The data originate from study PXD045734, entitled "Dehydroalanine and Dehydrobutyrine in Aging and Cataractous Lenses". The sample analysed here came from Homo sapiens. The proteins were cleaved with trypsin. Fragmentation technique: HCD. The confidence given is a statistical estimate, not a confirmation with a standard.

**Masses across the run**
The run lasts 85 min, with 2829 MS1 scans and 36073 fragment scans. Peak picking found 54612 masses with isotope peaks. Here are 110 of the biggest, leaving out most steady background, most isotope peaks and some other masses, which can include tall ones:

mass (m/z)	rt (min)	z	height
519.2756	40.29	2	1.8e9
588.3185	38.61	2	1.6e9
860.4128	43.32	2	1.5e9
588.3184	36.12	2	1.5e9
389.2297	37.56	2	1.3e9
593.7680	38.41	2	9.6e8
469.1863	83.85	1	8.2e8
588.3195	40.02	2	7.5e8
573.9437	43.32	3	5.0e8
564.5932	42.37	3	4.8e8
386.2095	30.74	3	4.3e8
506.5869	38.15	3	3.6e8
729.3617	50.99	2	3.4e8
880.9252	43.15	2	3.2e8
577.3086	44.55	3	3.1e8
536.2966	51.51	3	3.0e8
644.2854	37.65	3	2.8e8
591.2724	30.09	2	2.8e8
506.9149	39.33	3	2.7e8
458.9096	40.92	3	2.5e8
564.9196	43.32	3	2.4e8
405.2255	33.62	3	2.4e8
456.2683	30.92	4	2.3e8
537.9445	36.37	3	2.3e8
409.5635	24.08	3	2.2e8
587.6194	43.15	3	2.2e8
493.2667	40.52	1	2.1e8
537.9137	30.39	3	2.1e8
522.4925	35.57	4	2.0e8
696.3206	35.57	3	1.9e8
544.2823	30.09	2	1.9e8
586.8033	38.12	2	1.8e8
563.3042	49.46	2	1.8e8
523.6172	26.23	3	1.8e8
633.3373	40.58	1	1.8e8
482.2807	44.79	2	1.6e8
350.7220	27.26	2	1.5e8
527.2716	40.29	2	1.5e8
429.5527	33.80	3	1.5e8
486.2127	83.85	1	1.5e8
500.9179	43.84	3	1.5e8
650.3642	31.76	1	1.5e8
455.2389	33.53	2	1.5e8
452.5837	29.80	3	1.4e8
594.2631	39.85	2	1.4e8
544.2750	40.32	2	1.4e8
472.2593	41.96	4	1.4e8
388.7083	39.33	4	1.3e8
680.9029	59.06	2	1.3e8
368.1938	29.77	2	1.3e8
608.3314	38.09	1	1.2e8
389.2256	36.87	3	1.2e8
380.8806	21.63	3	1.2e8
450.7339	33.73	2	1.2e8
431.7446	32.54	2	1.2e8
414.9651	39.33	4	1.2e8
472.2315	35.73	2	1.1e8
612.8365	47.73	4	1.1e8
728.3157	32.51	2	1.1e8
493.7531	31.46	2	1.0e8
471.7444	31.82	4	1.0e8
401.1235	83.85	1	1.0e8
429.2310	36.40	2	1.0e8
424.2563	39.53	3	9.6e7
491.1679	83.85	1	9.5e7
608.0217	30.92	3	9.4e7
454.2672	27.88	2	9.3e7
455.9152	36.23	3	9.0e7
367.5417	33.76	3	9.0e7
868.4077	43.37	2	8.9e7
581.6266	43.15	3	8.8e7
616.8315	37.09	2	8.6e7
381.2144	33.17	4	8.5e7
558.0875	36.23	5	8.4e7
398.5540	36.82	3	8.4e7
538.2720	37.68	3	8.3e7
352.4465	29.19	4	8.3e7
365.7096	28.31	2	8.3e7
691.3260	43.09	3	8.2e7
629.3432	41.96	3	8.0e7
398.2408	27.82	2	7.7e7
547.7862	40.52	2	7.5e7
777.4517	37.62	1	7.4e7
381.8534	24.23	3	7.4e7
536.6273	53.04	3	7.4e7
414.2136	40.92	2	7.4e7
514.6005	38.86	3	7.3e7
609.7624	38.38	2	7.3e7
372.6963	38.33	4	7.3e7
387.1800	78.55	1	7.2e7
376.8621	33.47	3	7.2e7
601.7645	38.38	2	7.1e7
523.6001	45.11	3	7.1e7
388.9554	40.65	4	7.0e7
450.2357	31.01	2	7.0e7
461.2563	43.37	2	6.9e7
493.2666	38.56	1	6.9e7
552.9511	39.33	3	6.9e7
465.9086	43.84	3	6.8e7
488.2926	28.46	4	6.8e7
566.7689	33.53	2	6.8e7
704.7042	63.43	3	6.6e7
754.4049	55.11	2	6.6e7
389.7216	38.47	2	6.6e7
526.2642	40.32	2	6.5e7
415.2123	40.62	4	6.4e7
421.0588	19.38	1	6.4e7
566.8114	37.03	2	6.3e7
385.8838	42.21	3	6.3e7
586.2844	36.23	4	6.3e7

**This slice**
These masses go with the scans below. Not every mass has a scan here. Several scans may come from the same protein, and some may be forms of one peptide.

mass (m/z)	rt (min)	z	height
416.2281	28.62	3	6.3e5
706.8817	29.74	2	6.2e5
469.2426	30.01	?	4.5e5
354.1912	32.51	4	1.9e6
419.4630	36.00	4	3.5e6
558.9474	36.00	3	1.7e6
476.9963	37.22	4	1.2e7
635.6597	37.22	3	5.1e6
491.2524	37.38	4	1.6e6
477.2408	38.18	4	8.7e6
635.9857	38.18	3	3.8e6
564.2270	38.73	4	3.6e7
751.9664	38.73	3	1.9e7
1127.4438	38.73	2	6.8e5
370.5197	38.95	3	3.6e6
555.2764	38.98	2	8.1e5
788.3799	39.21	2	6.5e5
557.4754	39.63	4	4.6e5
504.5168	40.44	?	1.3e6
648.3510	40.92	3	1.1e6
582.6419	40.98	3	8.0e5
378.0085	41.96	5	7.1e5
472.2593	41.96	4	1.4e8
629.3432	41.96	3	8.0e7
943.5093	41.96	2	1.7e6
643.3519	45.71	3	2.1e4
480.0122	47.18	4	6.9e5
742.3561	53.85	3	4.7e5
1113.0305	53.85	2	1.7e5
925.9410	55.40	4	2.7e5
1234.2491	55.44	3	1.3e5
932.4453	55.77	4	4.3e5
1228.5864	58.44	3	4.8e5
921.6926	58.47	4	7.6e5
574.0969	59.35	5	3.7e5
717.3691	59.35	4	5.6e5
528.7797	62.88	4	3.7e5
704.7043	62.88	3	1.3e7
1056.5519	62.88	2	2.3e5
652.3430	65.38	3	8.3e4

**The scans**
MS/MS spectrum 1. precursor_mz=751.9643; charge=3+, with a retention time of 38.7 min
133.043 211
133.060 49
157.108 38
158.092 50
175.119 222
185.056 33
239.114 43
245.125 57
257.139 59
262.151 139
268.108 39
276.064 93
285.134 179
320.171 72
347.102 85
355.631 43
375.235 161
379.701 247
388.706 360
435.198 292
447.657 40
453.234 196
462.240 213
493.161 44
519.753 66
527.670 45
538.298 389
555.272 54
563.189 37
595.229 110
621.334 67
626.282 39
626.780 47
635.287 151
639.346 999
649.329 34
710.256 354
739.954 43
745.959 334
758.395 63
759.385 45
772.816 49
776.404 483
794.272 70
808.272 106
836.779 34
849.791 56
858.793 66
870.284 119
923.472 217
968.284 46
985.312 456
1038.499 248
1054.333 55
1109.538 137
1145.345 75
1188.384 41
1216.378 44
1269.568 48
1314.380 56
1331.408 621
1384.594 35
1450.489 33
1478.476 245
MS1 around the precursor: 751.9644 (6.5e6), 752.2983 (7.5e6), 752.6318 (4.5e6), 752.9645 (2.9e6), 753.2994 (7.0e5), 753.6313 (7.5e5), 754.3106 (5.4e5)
Assigned peaks:
  133.043 imm. C(cam)
  157.108 y1-H2O
  158.092 y1-NH3
  175.119 y1
  239.114 int HT
  245.125 y2-NH3
  257.139 int FH-CO
  262.151 y2
  276.064 int DC(cam)
  285.134 int FH
  320.171 b2
  347.102 int DC(cam)A
  355.631 b5++
  375.235 y3
  379.701 y6-H2O++
  388.706 y6++
  435.198 b3
  453.234 y7-H2O++
  462.240 y7++
  493.161 b7++
  519.753 y8++
  538.298 y4
  555.272 y9++
  595.229 b4
  621.334 y5-H2O
  626.282 y10-H2O++
  626.780 y10-NH3++
  635.287 y10++
  639.346 y5
  710.256 b5
  745.959 precursor-H2O+++
  758.395 y6-H2O
  772.816 y12++
  776.404 y6
  808.272 b12++
  849.791 b13-H2O++
  858.793 b13++
  870.284 b6
  923.472 y7
  968.284 b7-NH3
  985.312 b7
  1038.499 y8
  1109.538 y9
  1145.345 b8
  1188.384 a9
  1216.378 b9
  1269.568 y10
  1314.380 b10-NH3
  1331.408 b10
  1384.594 y11
  1450.489 a11
  1478.476 b11
Peptide matches:
1) RYDC(cam)DC(cam)DC(cam)ADFHTYLSR 0.99
Source protein: Gamma-crystallin S (CRYGS, P22914)

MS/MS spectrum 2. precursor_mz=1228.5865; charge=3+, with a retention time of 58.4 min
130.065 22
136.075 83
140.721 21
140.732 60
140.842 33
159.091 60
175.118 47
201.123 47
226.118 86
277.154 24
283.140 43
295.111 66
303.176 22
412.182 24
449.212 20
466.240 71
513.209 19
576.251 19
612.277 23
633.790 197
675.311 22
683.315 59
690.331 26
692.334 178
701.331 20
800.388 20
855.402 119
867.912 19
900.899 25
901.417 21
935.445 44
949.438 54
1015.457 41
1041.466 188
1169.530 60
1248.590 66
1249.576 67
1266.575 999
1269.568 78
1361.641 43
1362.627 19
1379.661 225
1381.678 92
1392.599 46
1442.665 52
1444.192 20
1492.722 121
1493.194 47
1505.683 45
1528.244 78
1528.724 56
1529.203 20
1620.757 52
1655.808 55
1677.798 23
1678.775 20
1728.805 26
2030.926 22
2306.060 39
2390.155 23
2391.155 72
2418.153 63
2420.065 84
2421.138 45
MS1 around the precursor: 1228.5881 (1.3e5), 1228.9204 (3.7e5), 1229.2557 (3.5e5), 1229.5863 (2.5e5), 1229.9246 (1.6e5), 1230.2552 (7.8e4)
Assigned peaks:
  136.075 imm. Y
  159.091 imm. W
  175.118 y1
  201.123 a2
  226.118 int PQ
  277.154 int YI
  283.140 int PQG
  295.111 int YM
  303.176 y2
  412.182 int PQGE
  449.212 y3-NH3
  466.240 y3
  576.251 y9-H2O++
  612.277 b6-H2O
  633.790 y10++
  675.311 y5-NH3
  683.315 b7-H2O
  690.331 y11++
  692.334 y5
  701.331 b7
  800.388 b8
  855.402 y6
  867.912 b16++
  949.438 b17++
  1041.466 y8
  1169.530 y9
  1248.590 b11
  1249.576 b22-NH3++
  1266.575 y10
  1361.641 y11-H2O
  1362.627 y11-NH3
  1379.661 y11
  1442.665 y23++
  1492.722 y12
  1620.757 y26++
  1655.808 y13
  1677.798 b15
  2390.155 a21
  2418.153 b21
Peptide matches:
1) VEGGTWAVYERPNFAGYMYILPQGEYPEYQR 0.99
Source protein: Gamma-crystallin S (CRYGS, P22914)

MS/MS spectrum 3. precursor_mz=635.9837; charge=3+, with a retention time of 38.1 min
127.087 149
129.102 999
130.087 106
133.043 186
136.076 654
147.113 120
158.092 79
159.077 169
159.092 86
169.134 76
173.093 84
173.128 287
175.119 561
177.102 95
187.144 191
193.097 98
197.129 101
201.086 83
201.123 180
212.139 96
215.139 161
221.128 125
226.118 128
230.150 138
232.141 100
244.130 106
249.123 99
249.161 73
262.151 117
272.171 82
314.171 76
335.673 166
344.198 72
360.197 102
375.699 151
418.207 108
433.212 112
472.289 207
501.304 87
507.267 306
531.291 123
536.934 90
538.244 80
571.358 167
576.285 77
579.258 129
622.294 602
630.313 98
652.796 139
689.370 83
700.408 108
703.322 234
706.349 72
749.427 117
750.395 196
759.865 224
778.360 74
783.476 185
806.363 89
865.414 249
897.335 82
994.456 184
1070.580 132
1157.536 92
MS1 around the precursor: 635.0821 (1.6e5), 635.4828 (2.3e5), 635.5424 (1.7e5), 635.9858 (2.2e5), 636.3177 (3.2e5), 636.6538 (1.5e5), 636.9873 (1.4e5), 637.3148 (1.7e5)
Assigned peaks:
  136.076 imm. Y
  158.092 y1-NH3
  159.077 b2
  175.119 y1
  187.144 int IT-CO
  197.129 int IT-H2O
  212.139 int TK-H2O
  215.139 int IT
  221.128 int TF-CO
  230.150 int TK
  232.141 y2
  244.130 int DK
  249.123 int TF
  360.197 y3
  375.699 y6++
  433.212 y7++
  501.304 b5
  507.267 y4
  579.258 y9++
  622.294 y5
  630.313 precursor-NH3+++
  652.796 y10++
  703.322 y11++
  749.427 b7
  750.395 y6
  759.865 y12++
  865.414 y7
  994.456 y8
  1157.536 y9
Peptide matches:
1) TGTKITFYEDKN(deam)FQGR 0.98
Source protein: Gamma-crystallin S (CRYGS, P22914)

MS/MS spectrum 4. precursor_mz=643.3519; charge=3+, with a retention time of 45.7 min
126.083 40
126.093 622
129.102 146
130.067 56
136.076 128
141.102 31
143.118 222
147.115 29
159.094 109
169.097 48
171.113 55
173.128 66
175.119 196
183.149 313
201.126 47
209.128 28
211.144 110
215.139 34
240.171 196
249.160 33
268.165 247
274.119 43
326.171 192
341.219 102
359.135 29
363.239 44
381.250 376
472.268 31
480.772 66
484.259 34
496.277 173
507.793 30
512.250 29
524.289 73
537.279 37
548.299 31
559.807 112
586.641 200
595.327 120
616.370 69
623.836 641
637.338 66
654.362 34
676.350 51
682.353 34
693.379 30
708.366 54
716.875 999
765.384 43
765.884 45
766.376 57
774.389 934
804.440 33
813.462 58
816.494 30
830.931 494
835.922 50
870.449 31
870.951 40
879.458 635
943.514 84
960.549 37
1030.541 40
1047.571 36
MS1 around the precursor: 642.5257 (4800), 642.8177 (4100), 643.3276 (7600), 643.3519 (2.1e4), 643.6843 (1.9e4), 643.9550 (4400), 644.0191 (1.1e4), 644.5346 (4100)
Assigned peaks:
  141.102 int PA-CO
  143.118 a1
  159.094 imm. W
  169.097 int PA
  171.113 int AV
  175.119 y1
  183.149 int PI-CO
  211.144 int PI
  240.171 a2
  268.165 b2
  326.171 int PID
  359.135 int DWG
  363.239 b3-H2O
  381.250 b3
  480.772 y8++
  496.277 b4
  512.250 int PIDW
  524.289 y9++
  548.299 y4-NH3
  559.807 y10++
  586.641 y16+++
  595.327 y11++
  623.836 y12++
  637.338 precursor-H2O+++
  654.362 a5
  676.350 y5-NH3
  682.353 b5
  693.379 y5
  708.366 y13-NH3++
  716.875 y13++
  765.384 y14-H2O++
  765.884 y14-H2O++ isotope
  774.389 y14++
  830.931 y15++
  870.449 y16-H2O++
  870.951 y16-NH3++
  879.458 y16++
  943.514 y8-NH3
  1030.541 y9-NH3
  1047.571 y9
Peptide matches:
1) K(ac)PIDWGAASPAVQSFRR 0.80
2) (ac)-KPIDWGAASPAVQSFRR 0.10
Positional isomers that this scan does not fully resolve.
Source protein: Gamma-crystallin S (CRYGS, P22914)

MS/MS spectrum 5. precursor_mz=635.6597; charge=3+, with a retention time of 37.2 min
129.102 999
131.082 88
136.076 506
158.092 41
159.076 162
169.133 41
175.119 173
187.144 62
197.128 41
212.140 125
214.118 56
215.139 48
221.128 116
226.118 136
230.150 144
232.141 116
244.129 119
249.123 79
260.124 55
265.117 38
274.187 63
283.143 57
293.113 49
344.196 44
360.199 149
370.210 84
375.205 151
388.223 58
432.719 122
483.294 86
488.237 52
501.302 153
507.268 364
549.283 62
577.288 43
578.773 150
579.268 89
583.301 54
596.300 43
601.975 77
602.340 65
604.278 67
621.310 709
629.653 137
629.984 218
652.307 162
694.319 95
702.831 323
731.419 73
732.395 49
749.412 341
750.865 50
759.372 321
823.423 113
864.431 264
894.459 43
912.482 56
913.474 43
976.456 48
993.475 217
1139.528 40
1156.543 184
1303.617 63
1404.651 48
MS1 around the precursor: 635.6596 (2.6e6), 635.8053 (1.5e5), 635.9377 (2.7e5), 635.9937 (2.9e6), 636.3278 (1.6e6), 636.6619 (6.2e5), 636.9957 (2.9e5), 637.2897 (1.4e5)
Relative to scan 3, this peptide measures about 0.97 Da lighter. The peaks in common include scan 3's b2, b5, b7, y1, y2, y3 and y4. Shifted by that mass, divided by the ion's charge: scan 3's y5 to 621.310, y6++ to 375.205, y7 to 864.431, y7++ to 432.719, y8 to 993.475.
Assigned peaks:
  131.082 a2
  136.076 imm. Y
  158.092 y1-NH3
  159.076 b2
  175.119 y1
  187.144 int IT-CO
  197.128 int IT-H2O
  212.140 int TK-H2O
  215.139 int IT
  221.128 int TF-CO
  230.150 int TK
  232.141 y2
  244.129 int DK
  249.123 int TF
  260.124 b3
  265.117 int YE-CO
  293.113 int YE
  360.199 y3
  370.210 b4-H2O
  375.205 y6++
  388.223 b4
  432.719 y7++
  483.294 b5-H2O
  488.237 y8-H2O++
  501.302 b5
  507.268 y4
  549.283 y13+++
  578.773 b10++
  601.975 y15+++
  604.278 y5-NH3
  621.310 y5
  629.653 precursor-H2O+++
  629.984 precursor-NH3+++
  652.307 y10++
  694.319 y11-NH3++
  702.831 y11++
  732.395 b7-NH3
  749.412 b7
  750.865 y12-NH3++
  759.372 y12++
  823.423 y13++
  864.431 y7
  912.482 b8
  976.456 y8-NH3
  993.475 y8
  1139.528 b10-NH3
  1156.543 b10
  1303.617 y10
  1404.651 y11
Peptide matches:
1) TGTKITFYEDKNFQGR 0.99
Source protein: Gamma-crystallin S (CRYGS, P22914)

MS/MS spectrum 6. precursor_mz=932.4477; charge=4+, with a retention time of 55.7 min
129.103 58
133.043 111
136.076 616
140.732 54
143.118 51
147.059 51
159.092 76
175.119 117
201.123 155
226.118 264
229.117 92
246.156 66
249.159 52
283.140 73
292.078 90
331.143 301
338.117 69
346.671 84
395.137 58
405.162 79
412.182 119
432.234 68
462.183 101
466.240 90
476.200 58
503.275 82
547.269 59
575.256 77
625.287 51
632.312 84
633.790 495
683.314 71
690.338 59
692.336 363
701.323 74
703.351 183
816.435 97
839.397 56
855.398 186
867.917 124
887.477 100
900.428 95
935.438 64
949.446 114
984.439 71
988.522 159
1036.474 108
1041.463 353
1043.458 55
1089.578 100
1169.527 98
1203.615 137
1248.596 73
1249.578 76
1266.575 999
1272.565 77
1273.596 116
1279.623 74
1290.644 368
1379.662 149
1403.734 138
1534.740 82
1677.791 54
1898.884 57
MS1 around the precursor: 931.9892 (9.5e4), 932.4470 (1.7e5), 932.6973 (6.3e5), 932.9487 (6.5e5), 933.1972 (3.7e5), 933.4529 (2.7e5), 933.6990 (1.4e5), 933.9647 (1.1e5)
Assigned peaks: -
Peptide matches: unknown

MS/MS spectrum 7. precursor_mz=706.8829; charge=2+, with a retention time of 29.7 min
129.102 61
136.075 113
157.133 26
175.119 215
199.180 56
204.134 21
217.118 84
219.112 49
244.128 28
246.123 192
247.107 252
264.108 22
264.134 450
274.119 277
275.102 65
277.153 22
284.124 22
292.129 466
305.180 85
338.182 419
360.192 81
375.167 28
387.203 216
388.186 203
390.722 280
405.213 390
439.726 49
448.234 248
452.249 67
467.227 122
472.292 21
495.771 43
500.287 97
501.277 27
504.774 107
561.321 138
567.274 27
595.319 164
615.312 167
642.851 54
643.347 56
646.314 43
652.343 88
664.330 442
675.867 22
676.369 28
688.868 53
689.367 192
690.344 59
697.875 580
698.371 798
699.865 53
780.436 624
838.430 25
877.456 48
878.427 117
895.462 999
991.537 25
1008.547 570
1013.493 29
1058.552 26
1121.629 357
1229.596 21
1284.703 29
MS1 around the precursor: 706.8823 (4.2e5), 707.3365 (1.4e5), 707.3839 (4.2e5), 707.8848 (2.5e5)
Assigned peaks:
  136.075 imm. Y
  175.119 y1
  264.134 a2
  274.119 b2-H2O
  275.102 b2-NH3
  277.153 int YL
  292.129 b2
  338.182 y2
  387.203 b3-H2O
  388.186 b3-NH3
  390.722 y5++
  405.213 b3
  439.726 y6-NH3++
  448.234 y6++
  467.227 y3
  495.771 y7-H2O++
  500.287 b4-H2O
  504.774 y7++
  561.321 y8++
  595.319 y4
  615.312 b5-H2O
  642.851 y9++
  643.347 y9++ isotope
  697.875 precursor-H2O++
  698.371 precursor-NH3++
  780.436 y5
  877.456 y6-H2O
  895.462 y6
  1008.547 y7
  1058.552 b8-NH3
  1121.629 y8
  1284.703 y9
Peptide matches:
1) QYLLDK(cam)KEYR 0.55
2) QYLLDKK(cam)EYR 0.20
Positional isomers that this scan does not fully resolve.
Source protein: Gamma-crystallin S (CRYGS, P22914), if the peptide is right

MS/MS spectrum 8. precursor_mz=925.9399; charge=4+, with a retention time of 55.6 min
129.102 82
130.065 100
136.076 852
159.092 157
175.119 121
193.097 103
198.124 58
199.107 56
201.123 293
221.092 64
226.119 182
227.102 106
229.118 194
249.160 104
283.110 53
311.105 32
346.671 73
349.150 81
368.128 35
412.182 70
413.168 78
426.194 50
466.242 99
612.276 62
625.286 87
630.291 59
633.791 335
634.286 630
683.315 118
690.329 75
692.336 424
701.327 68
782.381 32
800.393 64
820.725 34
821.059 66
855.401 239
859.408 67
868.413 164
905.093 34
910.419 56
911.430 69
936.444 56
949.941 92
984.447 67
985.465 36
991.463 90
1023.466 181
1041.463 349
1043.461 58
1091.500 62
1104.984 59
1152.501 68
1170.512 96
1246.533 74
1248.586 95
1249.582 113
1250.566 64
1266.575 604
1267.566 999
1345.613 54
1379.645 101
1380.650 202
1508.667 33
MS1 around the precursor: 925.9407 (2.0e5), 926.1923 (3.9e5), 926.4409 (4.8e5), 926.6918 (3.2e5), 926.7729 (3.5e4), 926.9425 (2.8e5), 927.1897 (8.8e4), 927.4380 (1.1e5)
Against scan 2, the neutral mass is about 16.99 Da heavier. Shared peaks include that scan's y3, y5, y6, y8, y10, y10++, y11 and y11++.
Assigned peaks:
  136.076 imm. Y
  159.092 imm. W
  175.119 y1
  193.097 int GY-CO
  198.124 int PQ-CO
  199.107 int PE-CO
  201.123 a2
  221.092 int GY
  226.119 int PQ
  227.102 int PE
  229.118 b2
  283.110 int YM(ox)-CO
  311.105 int YM(ox)
  346.671 y5++
  368.128 int GYM(ox)
  412.182 int PQGE
  426.194 b5-H2O
  466.242 y3
  612.276 b6-H2O
  625.286 y10-NH3++
  630.291 b6
  633.791 y10++
  683.315 b7-H2O
  690.329 y11++
  692.336 y5
  701.327 b7
  782.381 b8-H2O
  800.393 b8
  855.401 y6
  859.408 b16-H2O++
  868.413 b16++
  949.941 b17++
  984.447 y7
  1023.466 b18++
  1041.463 y8
  1104.984 b19++
  1152.501 y9-NH3
  1248.586 b11
  1249.582 b11 isotope
  1266.575 y10
  1379.645 y11
Peptide matches:
1) VEGGTWAVYERPN(deam)FAGYM(ox)YILPQGEYPEYQR 0.85
2) VEGGTWAVYER(cit)PNFAGYM(ox)YILPQGEYPEYQR 0.05
Positional isomers that this scan does not fully resolve.
Source protein: Gamma-crystallin S (CRYGS, P22914)

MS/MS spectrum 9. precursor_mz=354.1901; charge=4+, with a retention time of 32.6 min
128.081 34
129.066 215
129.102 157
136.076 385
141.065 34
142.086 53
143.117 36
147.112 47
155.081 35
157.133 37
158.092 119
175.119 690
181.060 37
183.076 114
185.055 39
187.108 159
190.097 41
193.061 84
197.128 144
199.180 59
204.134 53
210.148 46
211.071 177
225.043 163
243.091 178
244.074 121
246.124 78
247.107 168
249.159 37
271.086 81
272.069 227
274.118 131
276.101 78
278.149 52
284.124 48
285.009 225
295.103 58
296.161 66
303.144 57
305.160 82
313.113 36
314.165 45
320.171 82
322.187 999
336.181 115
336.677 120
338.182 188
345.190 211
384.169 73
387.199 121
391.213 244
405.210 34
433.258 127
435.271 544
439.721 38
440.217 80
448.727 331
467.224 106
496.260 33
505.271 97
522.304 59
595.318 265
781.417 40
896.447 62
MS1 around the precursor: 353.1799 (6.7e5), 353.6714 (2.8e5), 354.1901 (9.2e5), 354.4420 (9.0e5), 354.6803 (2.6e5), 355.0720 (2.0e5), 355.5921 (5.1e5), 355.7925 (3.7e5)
Assigned peaks:
  136.076 imm. Y
  158.092 y1-NH3
  175.119 y1
  274.118 b2-H2O
  320.171 y2-H2O
  338.182 y2
  387.199 b3-H2O
  391.213 y5++
  405.210 b3
  439.721 y6-H2O++
  440.217 y6-NH3++
  448.727 y6++
  467.224 y3
  496.260 y7-H2O++
  505.271 y7++
  595.318 y4
  781.417 y5
  896.447 y6
Peptide matches:
1) QYLLDK(cm)KEYR 0.75
Source protein: Gamma-crystallin S (CRYGS, P22914), if the peptide is right

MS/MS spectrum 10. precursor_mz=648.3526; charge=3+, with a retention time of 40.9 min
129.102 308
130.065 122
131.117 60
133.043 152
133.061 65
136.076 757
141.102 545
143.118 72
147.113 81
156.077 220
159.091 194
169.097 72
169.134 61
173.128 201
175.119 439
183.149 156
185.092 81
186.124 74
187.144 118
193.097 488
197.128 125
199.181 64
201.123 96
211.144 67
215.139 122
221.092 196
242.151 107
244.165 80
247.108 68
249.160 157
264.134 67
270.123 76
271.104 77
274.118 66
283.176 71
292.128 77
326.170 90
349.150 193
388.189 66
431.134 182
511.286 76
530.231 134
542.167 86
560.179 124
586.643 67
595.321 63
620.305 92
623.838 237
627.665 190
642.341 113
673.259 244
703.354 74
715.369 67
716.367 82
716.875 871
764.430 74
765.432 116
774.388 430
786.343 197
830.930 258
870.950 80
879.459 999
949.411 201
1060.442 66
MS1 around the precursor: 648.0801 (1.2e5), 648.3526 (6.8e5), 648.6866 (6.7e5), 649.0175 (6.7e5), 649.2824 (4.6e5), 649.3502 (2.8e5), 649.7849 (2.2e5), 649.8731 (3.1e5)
Assigned peaks:
  159.091 imm. W
  175.119 y1
  283.176 b2
  326.170 int PID
  511.286 b4
  586.643 y16+++
  595.321 y11++
  623.838 y12++
  642.341 precursor-H2O+++
  716.875 y13++
  774.388 y14++
  830.930 y15++
  870.950 y16-NH3++
  879.459 y16++
Peptide matches:
1) K(cam)PIDWGAASPAVQSFRR 0.30
2) (cam)-KPIDWGAASPAVQSFRR 0.10
Positional isomers that this scan does not fully resolve.
Source protein: Gamma-crystallin S (CRYGS, P22914), if the peptide is right

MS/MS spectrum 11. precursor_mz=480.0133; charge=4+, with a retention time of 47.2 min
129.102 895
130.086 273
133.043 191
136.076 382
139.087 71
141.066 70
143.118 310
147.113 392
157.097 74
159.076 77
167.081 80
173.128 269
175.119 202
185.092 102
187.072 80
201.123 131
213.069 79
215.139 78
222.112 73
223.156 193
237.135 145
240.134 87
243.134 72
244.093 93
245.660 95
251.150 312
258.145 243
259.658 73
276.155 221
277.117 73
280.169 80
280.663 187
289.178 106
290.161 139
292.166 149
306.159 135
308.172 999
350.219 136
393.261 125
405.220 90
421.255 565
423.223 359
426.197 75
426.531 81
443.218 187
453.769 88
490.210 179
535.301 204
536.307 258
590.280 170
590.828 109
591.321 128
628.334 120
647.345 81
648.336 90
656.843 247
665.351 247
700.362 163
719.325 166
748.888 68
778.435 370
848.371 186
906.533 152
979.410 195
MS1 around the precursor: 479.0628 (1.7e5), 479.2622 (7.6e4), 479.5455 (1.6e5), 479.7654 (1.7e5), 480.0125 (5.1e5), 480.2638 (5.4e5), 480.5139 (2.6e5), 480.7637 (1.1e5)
Assigned peaks:
  129.102 y1-H2O
  130.086 y1-NH3
  136.076 imm. Y
  143.118 a2
  147.113 y1
  157.097 int PS-CO
  159.076 int GQ(deam)-CO
  167.081 int PS-H2O
  185.092 int PS
  187.072 int GQ(deam)
  215.139 int IQ(deam)-CO
  223.156 int HL-CO
  237.135 int VH
  243.134 int IQ(deam)
  244.093 int GGQ(deam)
  251.150 int HL
  258.145 y2-H2O
  259.658 b5++
  276.155 y2
  277.117 int FE
  290.161 b3-H2O
  292.166 int YK
  308.172 b3
  350.219 int VHL
  393.261 a4
  421.255 b4
  423.223 y3
  453.769 y7++
  535.301 y8++
  536.307 y4
  628.334 y10++
  647.345 y5-H2O
  656.843 y11++
  665.351 y5
  700.362 y12++
  748.888 y13++
  778.435 y6
  906.533 y7
Peptide matches:
1) AVHLPSGGQ(deam)YKIQ(deam)IFEK 0.95
Source protein: Gamma-crystallin S (CRYGS, P22914)

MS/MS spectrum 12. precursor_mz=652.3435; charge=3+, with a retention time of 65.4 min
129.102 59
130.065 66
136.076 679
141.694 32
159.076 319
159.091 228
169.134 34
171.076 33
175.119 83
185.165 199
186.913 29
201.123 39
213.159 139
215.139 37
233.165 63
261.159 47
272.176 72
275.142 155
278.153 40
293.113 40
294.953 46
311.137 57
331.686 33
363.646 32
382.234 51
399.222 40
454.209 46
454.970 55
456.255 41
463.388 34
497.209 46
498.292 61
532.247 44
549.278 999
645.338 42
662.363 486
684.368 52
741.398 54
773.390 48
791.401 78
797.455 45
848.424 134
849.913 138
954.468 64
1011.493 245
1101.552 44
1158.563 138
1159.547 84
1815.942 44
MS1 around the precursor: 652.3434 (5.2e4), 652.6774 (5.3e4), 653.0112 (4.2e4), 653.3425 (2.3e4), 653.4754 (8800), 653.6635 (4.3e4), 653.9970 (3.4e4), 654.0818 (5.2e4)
Assigned peaks:
  136.076 imm. Y
  159.091 imm. W
  175.119 y1
  185.165 a2
  213.159 b2
  233.165 int IF-CO
  261.159 int IF
  275.142 y4++
  311.137 int FY
  331.686 y5++
  399.222 b4
  498.292 b5
  532.247 y4-NH3
  549.278 y4
  645.338 y5-NH3
  662.363 y5
  684.368 b6
  797.455 b7
  848.424 y6
  1011.493 y7
  1158.563 y8
Peptide matches:
1) VLEGVWIFYE(cam)LPNYR 0.70
Source protein: Gamma-crystallin S (CRYGS, P22914), if the peptide is right

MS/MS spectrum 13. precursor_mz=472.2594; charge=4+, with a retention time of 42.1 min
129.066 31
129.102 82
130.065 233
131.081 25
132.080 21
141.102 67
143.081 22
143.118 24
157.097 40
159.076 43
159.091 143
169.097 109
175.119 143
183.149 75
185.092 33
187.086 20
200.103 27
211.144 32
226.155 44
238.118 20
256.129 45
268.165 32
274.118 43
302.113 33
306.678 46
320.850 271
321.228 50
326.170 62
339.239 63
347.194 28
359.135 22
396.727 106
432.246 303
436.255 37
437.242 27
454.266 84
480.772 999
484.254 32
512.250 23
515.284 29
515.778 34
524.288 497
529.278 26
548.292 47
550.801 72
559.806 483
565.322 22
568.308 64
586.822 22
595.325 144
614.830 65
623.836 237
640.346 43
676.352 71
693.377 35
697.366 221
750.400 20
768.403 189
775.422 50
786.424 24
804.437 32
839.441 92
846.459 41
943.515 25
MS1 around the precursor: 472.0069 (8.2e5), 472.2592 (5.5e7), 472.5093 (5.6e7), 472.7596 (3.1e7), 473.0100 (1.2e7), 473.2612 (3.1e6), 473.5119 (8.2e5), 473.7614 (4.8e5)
Assigned peaks:
  129.066 int GA
  131.081 int AS-CO
  141.102 int PA-CO
  143.081 int AA
  157.097 int SP-CO
  159.076 int AS
  159.091 imm. W
  169.097 int PA
  175.119 y1
  183.149 int PI-CO
  185.092 int SP
  200.103 int GAA
  211.144 int PI
  226.155 b2
  238.118 int ASP-H2O
  256.129 int ASP
  268.165 int PAV
  274.118 int DW-CO
  302.113 int DW
  320.850 y8+++
  321.228 b3-H2O
  326.170 int PID
  339.239 b3
  347.194 y5++
  359.135 int DWG
  396.727 y6++
  432.246 y7++
  436.255 b4-H2O
  437.242 b4-NH3
  454.266 b4
  480.772 y8++
  512.250 int PIDW
  515.284 y9-H2O++
  515.778 y9-NH3++
  524.288 y9++
  548.292 y4-NH3
  550.801 y10-H2O++
  559.806 y10++
  565.322 y4
  595.325 y11++
  614.830 y12-H2O++
  623.836 y12++
  640.346 b5
  676.352 y5-NH3
  693.377 y5
  697.366 b6
  750.400 b7-H2O
  768.403 b7
  775.422 y6-NH3
  839.441 b8
  846.459 y7-NH3
  943.515 y8-NH3
Peptide matches:
1) KPIDWGAASPAVQSFRR 0.99
Source protein: Gamma-crystallin S (CRYGS, P22914)

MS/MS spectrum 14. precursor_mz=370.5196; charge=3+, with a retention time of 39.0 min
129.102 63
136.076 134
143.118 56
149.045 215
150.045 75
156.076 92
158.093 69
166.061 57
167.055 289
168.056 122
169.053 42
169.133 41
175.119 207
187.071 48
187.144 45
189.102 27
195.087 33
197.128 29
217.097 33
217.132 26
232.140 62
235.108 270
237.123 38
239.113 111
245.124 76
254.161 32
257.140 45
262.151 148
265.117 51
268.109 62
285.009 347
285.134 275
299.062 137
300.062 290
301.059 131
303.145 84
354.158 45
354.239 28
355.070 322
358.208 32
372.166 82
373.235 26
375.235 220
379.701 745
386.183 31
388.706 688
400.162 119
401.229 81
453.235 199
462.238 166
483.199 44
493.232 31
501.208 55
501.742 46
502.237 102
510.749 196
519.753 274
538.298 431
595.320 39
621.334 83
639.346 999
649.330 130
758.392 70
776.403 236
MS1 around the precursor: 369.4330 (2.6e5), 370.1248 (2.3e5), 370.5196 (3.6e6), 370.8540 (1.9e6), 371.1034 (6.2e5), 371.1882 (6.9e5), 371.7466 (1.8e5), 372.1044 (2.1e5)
Relative to scan 1, this peptide measures about 1144.33 Da lighter. The peaks in common include that scan's y2, y3, y4, y5, y6, y6++, y7++ and y8++. Moved by the same mass: that scan's b10 to 187.071 (b2 here).
Assigned peaks:
  136.076 imm. Y
  158.093 y1-NH3
  175.119 y1
  187.071 b2
  237.123 int TY-CO
  239.113 int HT
  245.124 y2-NH3
  257.140 int FH-CO
  262.151 y2
  265.117 int TY
  285.134 int FH
  358.208 y3-NH3
  375.235 y3
  379.701 y6-H2O++
  386.183 int FHT
  388.706 y6++
  400.162 int DFH
  453.235 y7-H2O++
  462.238 y7++
  501.208 int DFHT
  510.749 y8-H2O++
  519.753 y8++
  538.298 y4
  621.334 y5-H2O
  639.346 y5
  758.392 y6-H2O
  776.403 y6
Peptide matches:
1) ADFHTYLSR 0.99
Source protein: Gamma-crystallin S (CRYGS, P22914)

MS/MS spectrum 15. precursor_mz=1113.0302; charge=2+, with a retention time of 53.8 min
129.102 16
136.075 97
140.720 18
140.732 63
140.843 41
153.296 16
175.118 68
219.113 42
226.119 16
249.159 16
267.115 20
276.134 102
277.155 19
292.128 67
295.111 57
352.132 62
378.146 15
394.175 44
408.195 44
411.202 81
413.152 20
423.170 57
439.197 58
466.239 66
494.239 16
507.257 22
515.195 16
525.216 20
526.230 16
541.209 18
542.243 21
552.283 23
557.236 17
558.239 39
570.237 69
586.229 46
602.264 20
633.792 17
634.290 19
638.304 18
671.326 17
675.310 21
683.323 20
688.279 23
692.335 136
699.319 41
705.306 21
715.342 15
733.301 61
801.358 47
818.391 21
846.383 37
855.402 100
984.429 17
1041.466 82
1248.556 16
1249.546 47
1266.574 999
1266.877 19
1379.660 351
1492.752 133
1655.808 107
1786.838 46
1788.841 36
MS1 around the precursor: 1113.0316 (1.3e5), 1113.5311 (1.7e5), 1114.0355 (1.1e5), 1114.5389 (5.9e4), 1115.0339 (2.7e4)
Against scan 2, this peptide measures about 1458.69 Da lighter. Recurring here: scan 2's y5, y6, y8, y10, y10++, y11, y12 and y13. Shifted by that mass: that scan's b15 to 219.113 (b2 here).
Assigned peaks:
  136.075 imm. Y
  175.118 y1
  219.113 b2
  226.119 int PQ
  249.159 int YI-CO
  267.115 int YM-CO
  276.134 b3
  277.155 int YI
  292.128 int YQ
  295.111 int YM
  352.132 int GYM
  408.195 int MYI
  411.202 a4
  423.170 int AGYM
  439.197 b4
  466.239 y3
  515.195 int GYMY
  542.243 a5
  570.237 b5
  633.792 y10++
  634.290 y10++ isotope
  675.310 y5-NH3
  692.335 y5
  705.306 a6
  733.301 b6
  818.391 a7
  846.383 b7
  855.402 y6
  1041.466 y8
  1248.556 y10-H2O
  1249.546 y10-NH3
  1266.574 y10
  1379.660 y11
  1492.752 y12
  1655.808 y13
  1786.838 y14
Peptide matches:
1) FAGYMYILPQGEYPEYQR 0.99
Source protein: Gamma-crystallin S (CRYGS, P22914)

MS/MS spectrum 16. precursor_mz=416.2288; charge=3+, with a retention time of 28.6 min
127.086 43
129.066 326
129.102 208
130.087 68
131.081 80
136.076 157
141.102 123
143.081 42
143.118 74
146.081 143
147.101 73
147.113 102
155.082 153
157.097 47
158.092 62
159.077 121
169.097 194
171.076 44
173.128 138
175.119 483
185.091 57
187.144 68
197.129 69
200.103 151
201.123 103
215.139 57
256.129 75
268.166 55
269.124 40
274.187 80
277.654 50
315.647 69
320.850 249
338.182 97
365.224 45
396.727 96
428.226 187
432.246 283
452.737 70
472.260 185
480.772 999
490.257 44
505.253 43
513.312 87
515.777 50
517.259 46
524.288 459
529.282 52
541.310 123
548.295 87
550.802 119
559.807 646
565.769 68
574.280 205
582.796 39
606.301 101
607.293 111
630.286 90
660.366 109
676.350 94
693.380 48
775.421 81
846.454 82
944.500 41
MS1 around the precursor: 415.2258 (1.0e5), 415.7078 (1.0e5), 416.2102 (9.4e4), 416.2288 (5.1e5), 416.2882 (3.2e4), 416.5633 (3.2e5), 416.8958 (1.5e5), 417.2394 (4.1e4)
Compared with scan 13, this peptide measures about 639.34 Da lighter. Shared peaks include that scan's y1, y5, y6++, y7++, y8++, y9++ and y10++. Moved by the same mass: that scan's b8 to 200.103 (b3 here).
Assigned peaks:
  129.066 b2
  131.081 int AS-CO
  141.102 int PA-CO
  143.081 int AA
  157.097 int SP-CO
  158.092 y1-NH3
  159.077 int AS
  169.097 int PA
  175.119 y1
  185.091 int SP
  200.103 b3
  256.129 int ASP
  268.166 int PAV
  269.124 b4-H2O
  396.727 y6++
  432.246 y7++
  472.260 y8-NH3++
  480.772 y8++
  515.777 y9-NH3++
  524.288 y9++
  548.295 y4-NH3
  550.802 y10-H2O++
  559.807 y10++
  676.350 y5-NH3
  693.380 y5
  775.421 y6-NH3
  846.454 y7-NH3
Peptide matches:
1) GAASPAVQSFRR 0.99
Source protein: Gamma-crystallin S (CRYGS, P22914)

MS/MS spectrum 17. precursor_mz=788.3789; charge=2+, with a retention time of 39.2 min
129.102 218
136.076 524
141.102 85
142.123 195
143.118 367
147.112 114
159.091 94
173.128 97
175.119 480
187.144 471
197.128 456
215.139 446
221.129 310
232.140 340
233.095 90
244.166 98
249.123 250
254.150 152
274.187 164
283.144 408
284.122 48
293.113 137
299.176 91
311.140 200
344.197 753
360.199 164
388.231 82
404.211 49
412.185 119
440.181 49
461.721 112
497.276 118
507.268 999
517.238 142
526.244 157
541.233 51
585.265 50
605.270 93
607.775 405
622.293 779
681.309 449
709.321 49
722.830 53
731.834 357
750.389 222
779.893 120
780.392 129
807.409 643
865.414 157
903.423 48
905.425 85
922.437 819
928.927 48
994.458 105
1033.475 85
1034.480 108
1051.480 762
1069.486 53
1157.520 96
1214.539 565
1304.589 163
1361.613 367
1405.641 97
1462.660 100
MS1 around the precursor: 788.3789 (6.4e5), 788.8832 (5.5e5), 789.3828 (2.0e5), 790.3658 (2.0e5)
Relative to scan 5, the neutral mass is about 329.21 Da lighter. Recurring here: that scan's y1, y2, y3 and y4.
Assigned peaks:
  136.076 imm. Y
  175.119 y1
  187.144 a2
  197.128 b2-H2O
  215.139 b2
  221.129 int TF-CO
  232.140 y2
  249.123 int TF
  283.144 int FY-CO
  293.113 int YE
  311.140 int FY
  344.197 b3-H2O
  360.199 y3
  404.211 y6++
  412.185 int TFY
  440.181 int FYE
  461.721 y7++
  507.268 y4
  517.238 y8-H2O++
  526.244 y8++
  541.233 int TFYE
  607.775 y9++
  681.309 y10++
  722.830 y11-H2O++
  731.834 y11++
  807.409 y6
  922.437 y7
  1033.475 y8-H2O
  1034.480 y8-H2O isotope
  1051.480 y8
  1069.486 b8
  1214.539 y9
  1361.613 y10
  1462.660 y11
Peptide matches:
1) ITFYEDK(cm)NFQGR 0.75
Source protein: Gamma-crystallin S (CRYGS, P22914), if the peptide is right

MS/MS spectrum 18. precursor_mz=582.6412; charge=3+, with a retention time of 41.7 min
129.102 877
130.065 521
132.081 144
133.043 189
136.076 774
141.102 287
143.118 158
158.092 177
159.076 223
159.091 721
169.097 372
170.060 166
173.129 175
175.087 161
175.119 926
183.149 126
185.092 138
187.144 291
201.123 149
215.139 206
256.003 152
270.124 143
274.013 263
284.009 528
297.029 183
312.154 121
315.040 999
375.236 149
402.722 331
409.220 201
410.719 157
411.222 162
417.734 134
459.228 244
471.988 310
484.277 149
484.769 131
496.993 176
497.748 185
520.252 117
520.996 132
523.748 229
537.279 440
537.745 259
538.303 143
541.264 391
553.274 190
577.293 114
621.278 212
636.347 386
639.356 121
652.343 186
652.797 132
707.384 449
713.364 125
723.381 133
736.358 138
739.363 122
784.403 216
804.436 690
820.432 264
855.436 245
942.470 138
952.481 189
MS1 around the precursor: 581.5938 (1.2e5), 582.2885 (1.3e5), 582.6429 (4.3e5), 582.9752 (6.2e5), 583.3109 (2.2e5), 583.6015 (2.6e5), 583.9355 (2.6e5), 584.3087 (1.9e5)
Assigned peaks:
  158.092 y1-NH3
  159.091 imm. W
  175.119 y1
  402.722 y7++
  409.220 y3
  520.252 y4-NH3
  537.279 y4
  636.347 y5
  707.384 y6
  713.364 b6
  784.403 b7
  804.436 y7
  855.436 b8
  942.470 b9
Peptide matches:
1) KPIDW(ox)GAASPAVQSFR 0.35
2) KP(ox)IDWGAASPAVQSFR 0.35
Positional isomers that this scan does not fully resolve.
Source protein: Gamma-crystallin S (CRYGS, P22914), if the peptide is right

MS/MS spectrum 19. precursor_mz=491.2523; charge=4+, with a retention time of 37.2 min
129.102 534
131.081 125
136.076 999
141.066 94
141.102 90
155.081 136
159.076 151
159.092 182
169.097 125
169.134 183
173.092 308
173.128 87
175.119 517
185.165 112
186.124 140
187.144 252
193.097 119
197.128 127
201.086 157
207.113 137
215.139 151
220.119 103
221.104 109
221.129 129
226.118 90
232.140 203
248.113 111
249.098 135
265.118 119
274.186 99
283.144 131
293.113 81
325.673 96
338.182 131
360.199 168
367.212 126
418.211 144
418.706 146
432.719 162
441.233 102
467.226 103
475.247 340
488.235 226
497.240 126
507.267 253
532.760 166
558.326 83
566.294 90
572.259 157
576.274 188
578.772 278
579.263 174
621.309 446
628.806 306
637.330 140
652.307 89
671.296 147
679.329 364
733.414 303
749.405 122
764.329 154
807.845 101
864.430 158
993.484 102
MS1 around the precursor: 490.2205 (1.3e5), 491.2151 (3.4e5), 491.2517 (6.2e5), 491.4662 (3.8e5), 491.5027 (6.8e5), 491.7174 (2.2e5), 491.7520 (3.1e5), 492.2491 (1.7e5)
Assigned peaks:
  131.081 a1
  136.076 imm. Y
  159.076 b1
  175.119 y1
  232.140 y2
  360.199 y3
  432.719 y7++
  488.235 y8-H2O++
  497.240 y8++
  507.267 y4
  558.326 b5
  578.772 y9++
  621.309 y5
  652.307 y10++
  749.405 y6
  864.430 y7
Peptide matches:
1) (cam)-TGTKITFYEDKNFQGR 0.50
2) TGTK(cam)ITFYEDKNFQGR 0.20
Positional isomers that this scan does not fully resolve.
Source protein: Gamma-crystallin S (CRYGS, P22914), if the peptide is right

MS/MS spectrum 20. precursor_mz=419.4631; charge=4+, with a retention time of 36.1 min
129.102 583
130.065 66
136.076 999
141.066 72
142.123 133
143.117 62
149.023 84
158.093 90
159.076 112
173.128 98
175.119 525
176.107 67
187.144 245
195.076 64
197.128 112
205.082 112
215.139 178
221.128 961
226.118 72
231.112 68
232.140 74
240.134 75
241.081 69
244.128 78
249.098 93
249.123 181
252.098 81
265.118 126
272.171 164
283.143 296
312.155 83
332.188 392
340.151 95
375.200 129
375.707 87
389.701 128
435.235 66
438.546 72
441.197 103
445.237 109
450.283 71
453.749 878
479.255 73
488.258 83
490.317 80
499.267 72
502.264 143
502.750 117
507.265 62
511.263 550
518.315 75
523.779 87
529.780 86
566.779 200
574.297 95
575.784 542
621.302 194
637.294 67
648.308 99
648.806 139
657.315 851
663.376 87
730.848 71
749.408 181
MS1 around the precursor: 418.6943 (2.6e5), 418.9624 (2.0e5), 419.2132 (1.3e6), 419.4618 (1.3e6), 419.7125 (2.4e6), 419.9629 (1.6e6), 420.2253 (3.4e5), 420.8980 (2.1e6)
Assigned peaks:
  136.076 imm. Y
  158.093 y1-NH3
  175.119 y1
  187.144 a2
  197.128 b2-H2O
  215.139 b2
  221.128 int TF-CO
  231.112 int TF-H2O
  244.128 int DK
  249.123 int TF
  332.188 y5++
  389.701 y6++
  438.546 y10+++
  445.237 y7-NH3++
  453.749 y7++
  502.750 y8-NH3++
  507.265 b4-H2O
  511.263 y8++
  566.779 y9-H2O++
  575.784 y9++
  648.308 y10-H2O++
  648.806 y10-NH3++
  657.315 y10++
  730.848 y11++
Peptide matches:
1) ITFYEDKN(deam)FQGRR 0.98
Source protein: Gamma-crystallin S (CRYGS, P22914)

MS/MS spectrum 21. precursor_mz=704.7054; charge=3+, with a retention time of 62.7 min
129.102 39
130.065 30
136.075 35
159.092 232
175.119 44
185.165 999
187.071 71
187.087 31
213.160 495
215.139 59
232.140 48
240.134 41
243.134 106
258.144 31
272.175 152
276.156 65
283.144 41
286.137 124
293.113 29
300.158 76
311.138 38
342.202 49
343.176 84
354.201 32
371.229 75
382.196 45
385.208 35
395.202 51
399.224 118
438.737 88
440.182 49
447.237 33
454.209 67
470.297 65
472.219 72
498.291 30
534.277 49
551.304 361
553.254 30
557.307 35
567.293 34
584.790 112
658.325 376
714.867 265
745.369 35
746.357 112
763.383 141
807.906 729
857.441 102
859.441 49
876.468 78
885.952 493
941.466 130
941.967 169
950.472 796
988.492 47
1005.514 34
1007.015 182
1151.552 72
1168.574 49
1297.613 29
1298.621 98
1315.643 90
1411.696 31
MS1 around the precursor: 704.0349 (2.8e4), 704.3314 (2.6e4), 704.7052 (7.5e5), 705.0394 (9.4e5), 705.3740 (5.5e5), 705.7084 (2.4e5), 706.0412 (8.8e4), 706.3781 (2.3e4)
Assigned peaks:
  136.075 imm. Y
  159.092 imm. W
  175.119 y1
  185.165 a2
  187.071 int EG
  213.160 b2
  215.139 int LE-CO
  232.140 y2
  243.134 int LE
  276.156 y4++
  283.144 int FY-CO
  286.137 int EGV
  293.113 int YE
  300.158 int LEG
  311.138 int FY
  342.202 b3
  343.176 int GVW
  371.229 a4
  382.196 y6++
  399.224 b4
  438.737 y7++
  440.182 int FYE
  447.237 int WIF
  470.297 a5
  472.219 int EGVW
  498.291 b5
  534.277 y4-NH3
  551.304 y4
  584.790 y9++
  658.325 y10++
  714.867 y11++
  746.357 y6-NH3
  763.383 y6
  807.906 y12++
  857.441 y13++
  859.441 y7-NH3
  876.468 y7
  885.952 y14++
  941.466 y15-H2O++
  941.967 y15-NH3++
  950.472 y15++
  988.492 y8-NH3
  1005.514 y8
  1007.015 y16++
  1151.552 y9-NH3
  1168.574 y9
  1298.621 y10-NH3
  1315.643 y10
  1411.696 y11-NH3
Peptide matches:
1) VLEGVWIFYELPN(deam)YRGR 0.99
Source protein: Gamma-crystallin S (CRYGS, P22914)

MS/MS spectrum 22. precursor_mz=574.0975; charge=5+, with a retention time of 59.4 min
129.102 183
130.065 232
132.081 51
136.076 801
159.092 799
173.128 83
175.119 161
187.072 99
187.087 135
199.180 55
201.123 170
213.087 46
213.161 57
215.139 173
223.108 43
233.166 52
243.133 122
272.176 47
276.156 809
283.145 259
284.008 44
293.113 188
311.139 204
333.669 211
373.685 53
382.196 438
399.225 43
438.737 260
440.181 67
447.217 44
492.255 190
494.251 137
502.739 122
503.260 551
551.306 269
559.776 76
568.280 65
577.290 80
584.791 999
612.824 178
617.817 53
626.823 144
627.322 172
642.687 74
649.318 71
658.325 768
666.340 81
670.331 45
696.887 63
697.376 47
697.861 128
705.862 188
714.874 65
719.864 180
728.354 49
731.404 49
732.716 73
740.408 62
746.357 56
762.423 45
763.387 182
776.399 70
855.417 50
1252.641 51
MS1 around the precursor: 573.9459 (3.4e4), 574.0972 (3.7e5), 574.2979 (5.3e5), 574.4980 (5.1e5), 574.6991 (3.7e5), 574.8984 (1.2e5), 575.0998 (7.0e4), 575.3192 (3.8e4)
Compared with scan 21, the neutral mass is about 754.36 Da heavier. Recurring here: that scan's y4, y4++, y6, y6++, y7++, y9++, y10++ and y11++. Moved by the same mass: scan 21's b5 to 1252.641 (b11 here).
Assigned peaks:
  136.076 imm. Y
  159.092 imm. W
  175.119 y1
  187.072 int EG
  213.087 int PN(deam)
  213.161 int VL
  215.139 a2
  243.133 b2
  276.156 y4++
  283.145 int FY-CO
  293.113 int YE
  311.139 int FY
  333.669 y5++
  373.685 y6-NH3++
  382.196 y6++
  399.225 int VLEG
  438.737 y7++
  440.181 int FYE
  494.251 y8-H2O++
  503.260 y8++
  551.306 y4
  568.280 b10-H2O++
  577.290 b10++
  584.791 y9++
  617.817 b11-H2O++
  626.823 b11++
  627.322 b11++ isotope
  658.325 y10++
  666.340 y5
  705.862 y11-H2O++
  714.874 y11++
  719.864 b12++
  746.357 y6-NH3
  763.387 y6
  776.399 b13++
  1252.641 b11
Peptide matches:
1) EIHSC(cam)KVLEGVWIFYELPN(deam)YRGR 0.99
Source protein: Gamma-crystallin S (CRYGS, P22914)

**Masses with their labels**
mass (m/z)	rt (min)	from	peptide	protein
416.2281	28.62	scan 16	GAASPAVQSFRR	CRYGS
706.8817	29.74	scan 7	QYLLDK(cam)KEYR (uncertain)	CRYGS, if the peptide is right
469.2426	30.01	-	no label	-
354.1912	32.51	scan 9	QYLLDK(cm)KEYR (uncertain)	CRYGS, if the peptide is right
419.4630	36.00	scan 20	ITFYEDKN(deam)FQGRR	CRYGS
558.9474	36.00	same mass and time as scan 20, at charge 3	ITFYEDKN(deam)FQGRR	CRYGS
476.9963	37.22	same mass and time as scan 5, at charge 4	TGTKITFYEDKNFQGR	CRYGS
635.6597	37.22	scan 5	TGTKITFYEDKNFQGR	CRYGS
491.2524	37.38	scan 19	(cam)-TGTKITFYEDKNFQGR (only a guess)	CRYGS, if the peptide is right
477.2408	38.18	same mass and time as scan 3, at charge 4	TGTKITFYEDKN(deam)FQGR	CRYGS
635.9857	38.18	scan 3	TGTKITFYEDKN(deam)FQGR	CRYGS
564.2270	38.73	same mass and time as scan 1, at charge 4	RYDC(cam)DC(cam)DC(cam)ADFHTYLSR	CRYGS
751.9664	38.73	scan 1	RYDC(cam)DC(cam)DC(cam)ADFHTYLSR	CRYGS
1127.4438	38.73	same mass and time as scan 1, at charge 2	RYDC(cam)DC(cam)DC(cam)ADFHTYLSR	CRYGS
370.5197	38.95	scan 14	ADFHTYLSR	CRYGS
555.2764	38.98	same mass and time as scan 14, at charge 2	ADFHTYLSR	CRYGS
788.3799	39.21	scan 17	ITFYEDK(cm)NFQGR (uncertain)	CRYGS, if the peptide is right
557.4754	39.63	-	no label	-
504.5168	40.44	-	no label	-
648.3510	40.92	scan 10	K(cam)PIDWGAASPAVQSFRR (only a guess)	CRYGS, if the peptide is right
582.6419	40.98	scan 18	KPIDW(ox)GAASPAVQSFR (only a guess)	CRYGS, if the peptide is right
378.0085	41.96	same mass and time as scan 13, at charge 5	KPIDWGAASPAVQSFRR	CRYGS
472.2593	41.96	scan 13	KPIDWGAASPAVQSFRR	CRYGS
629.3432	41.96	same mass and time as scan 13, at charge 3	KPIDWGAASPAVQSFRR	CRYGS
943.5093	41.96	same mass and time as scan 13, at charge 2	KPIDWGAASPAVQSFRR	CRYGS
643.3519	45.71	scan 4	K(ac)PIDWGAASPAVQSFRR (site uncertain)	CRYGS
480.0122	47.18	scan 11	AVHLPSGGQ(deam)YKIQ(deam)IFEK	CRYGS
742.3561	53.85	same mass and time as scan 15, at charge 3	FAGYMYILPQGEYPEYQR	CRYGS
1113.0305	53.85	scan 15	FAGYMYILPQGEYPEYQR	CRYGS
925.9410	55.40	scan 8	VEGGTWAVYERPN(deam)FAGYM(ox)YILPQGEYPEYQR (site uncertain)	CRYGS
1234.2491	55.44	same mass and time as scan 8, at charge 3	VEGGTWAVYERPN(deam)FAGYM(ox)YILPQGEYPEYQR (site uncertain)	CRYGS
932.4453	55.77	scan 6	no label	-
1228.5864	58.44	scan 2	VEGGTWAVYERPNFAGYMYILPQGEYPEYQR	CRYGS
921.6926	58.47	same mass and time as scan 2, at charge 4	VEGGTWAVYERPNFAGYMYILPQGEYPEYQR	CRYGS
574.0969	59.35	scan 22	EIHSC(cam)KVLEGVWIFYELPN(deam)YRGR	CRYGS
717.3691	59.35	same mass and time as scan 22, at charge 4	EIHSC(cam)KVLEGVWIFYELPN(deam)YRGR	CRYGS
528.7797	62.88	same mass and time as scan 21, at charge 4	VLEGVWIFYELPN(deam)YRGR	CRYGS
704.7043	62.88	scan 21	VLEGVWIFYELPN(deam)YRGR	CRYGS
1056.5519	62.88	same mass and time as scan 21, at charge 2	VLEGVWIFYELPN(deam)YRGR	CRYGS
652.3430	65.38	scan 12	VLEGVWIFYE(cam)LPNYR (uncertain)	CRYGS, if the peptide is right

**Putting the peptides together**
- Scans 1, 2, 3, 4, 5, 8, 11, 13, 14, 15, 16, 20, 21 and 22: 11 peptides of Gamma-crystallin S (CRYGS, P22914). These scans cover residues 4-36, 42-72, 85-101, 126-148 and 159-175 of its 178 residues. Scans 7, 9, 10, 12, 17, 18 and 19 may belong here too.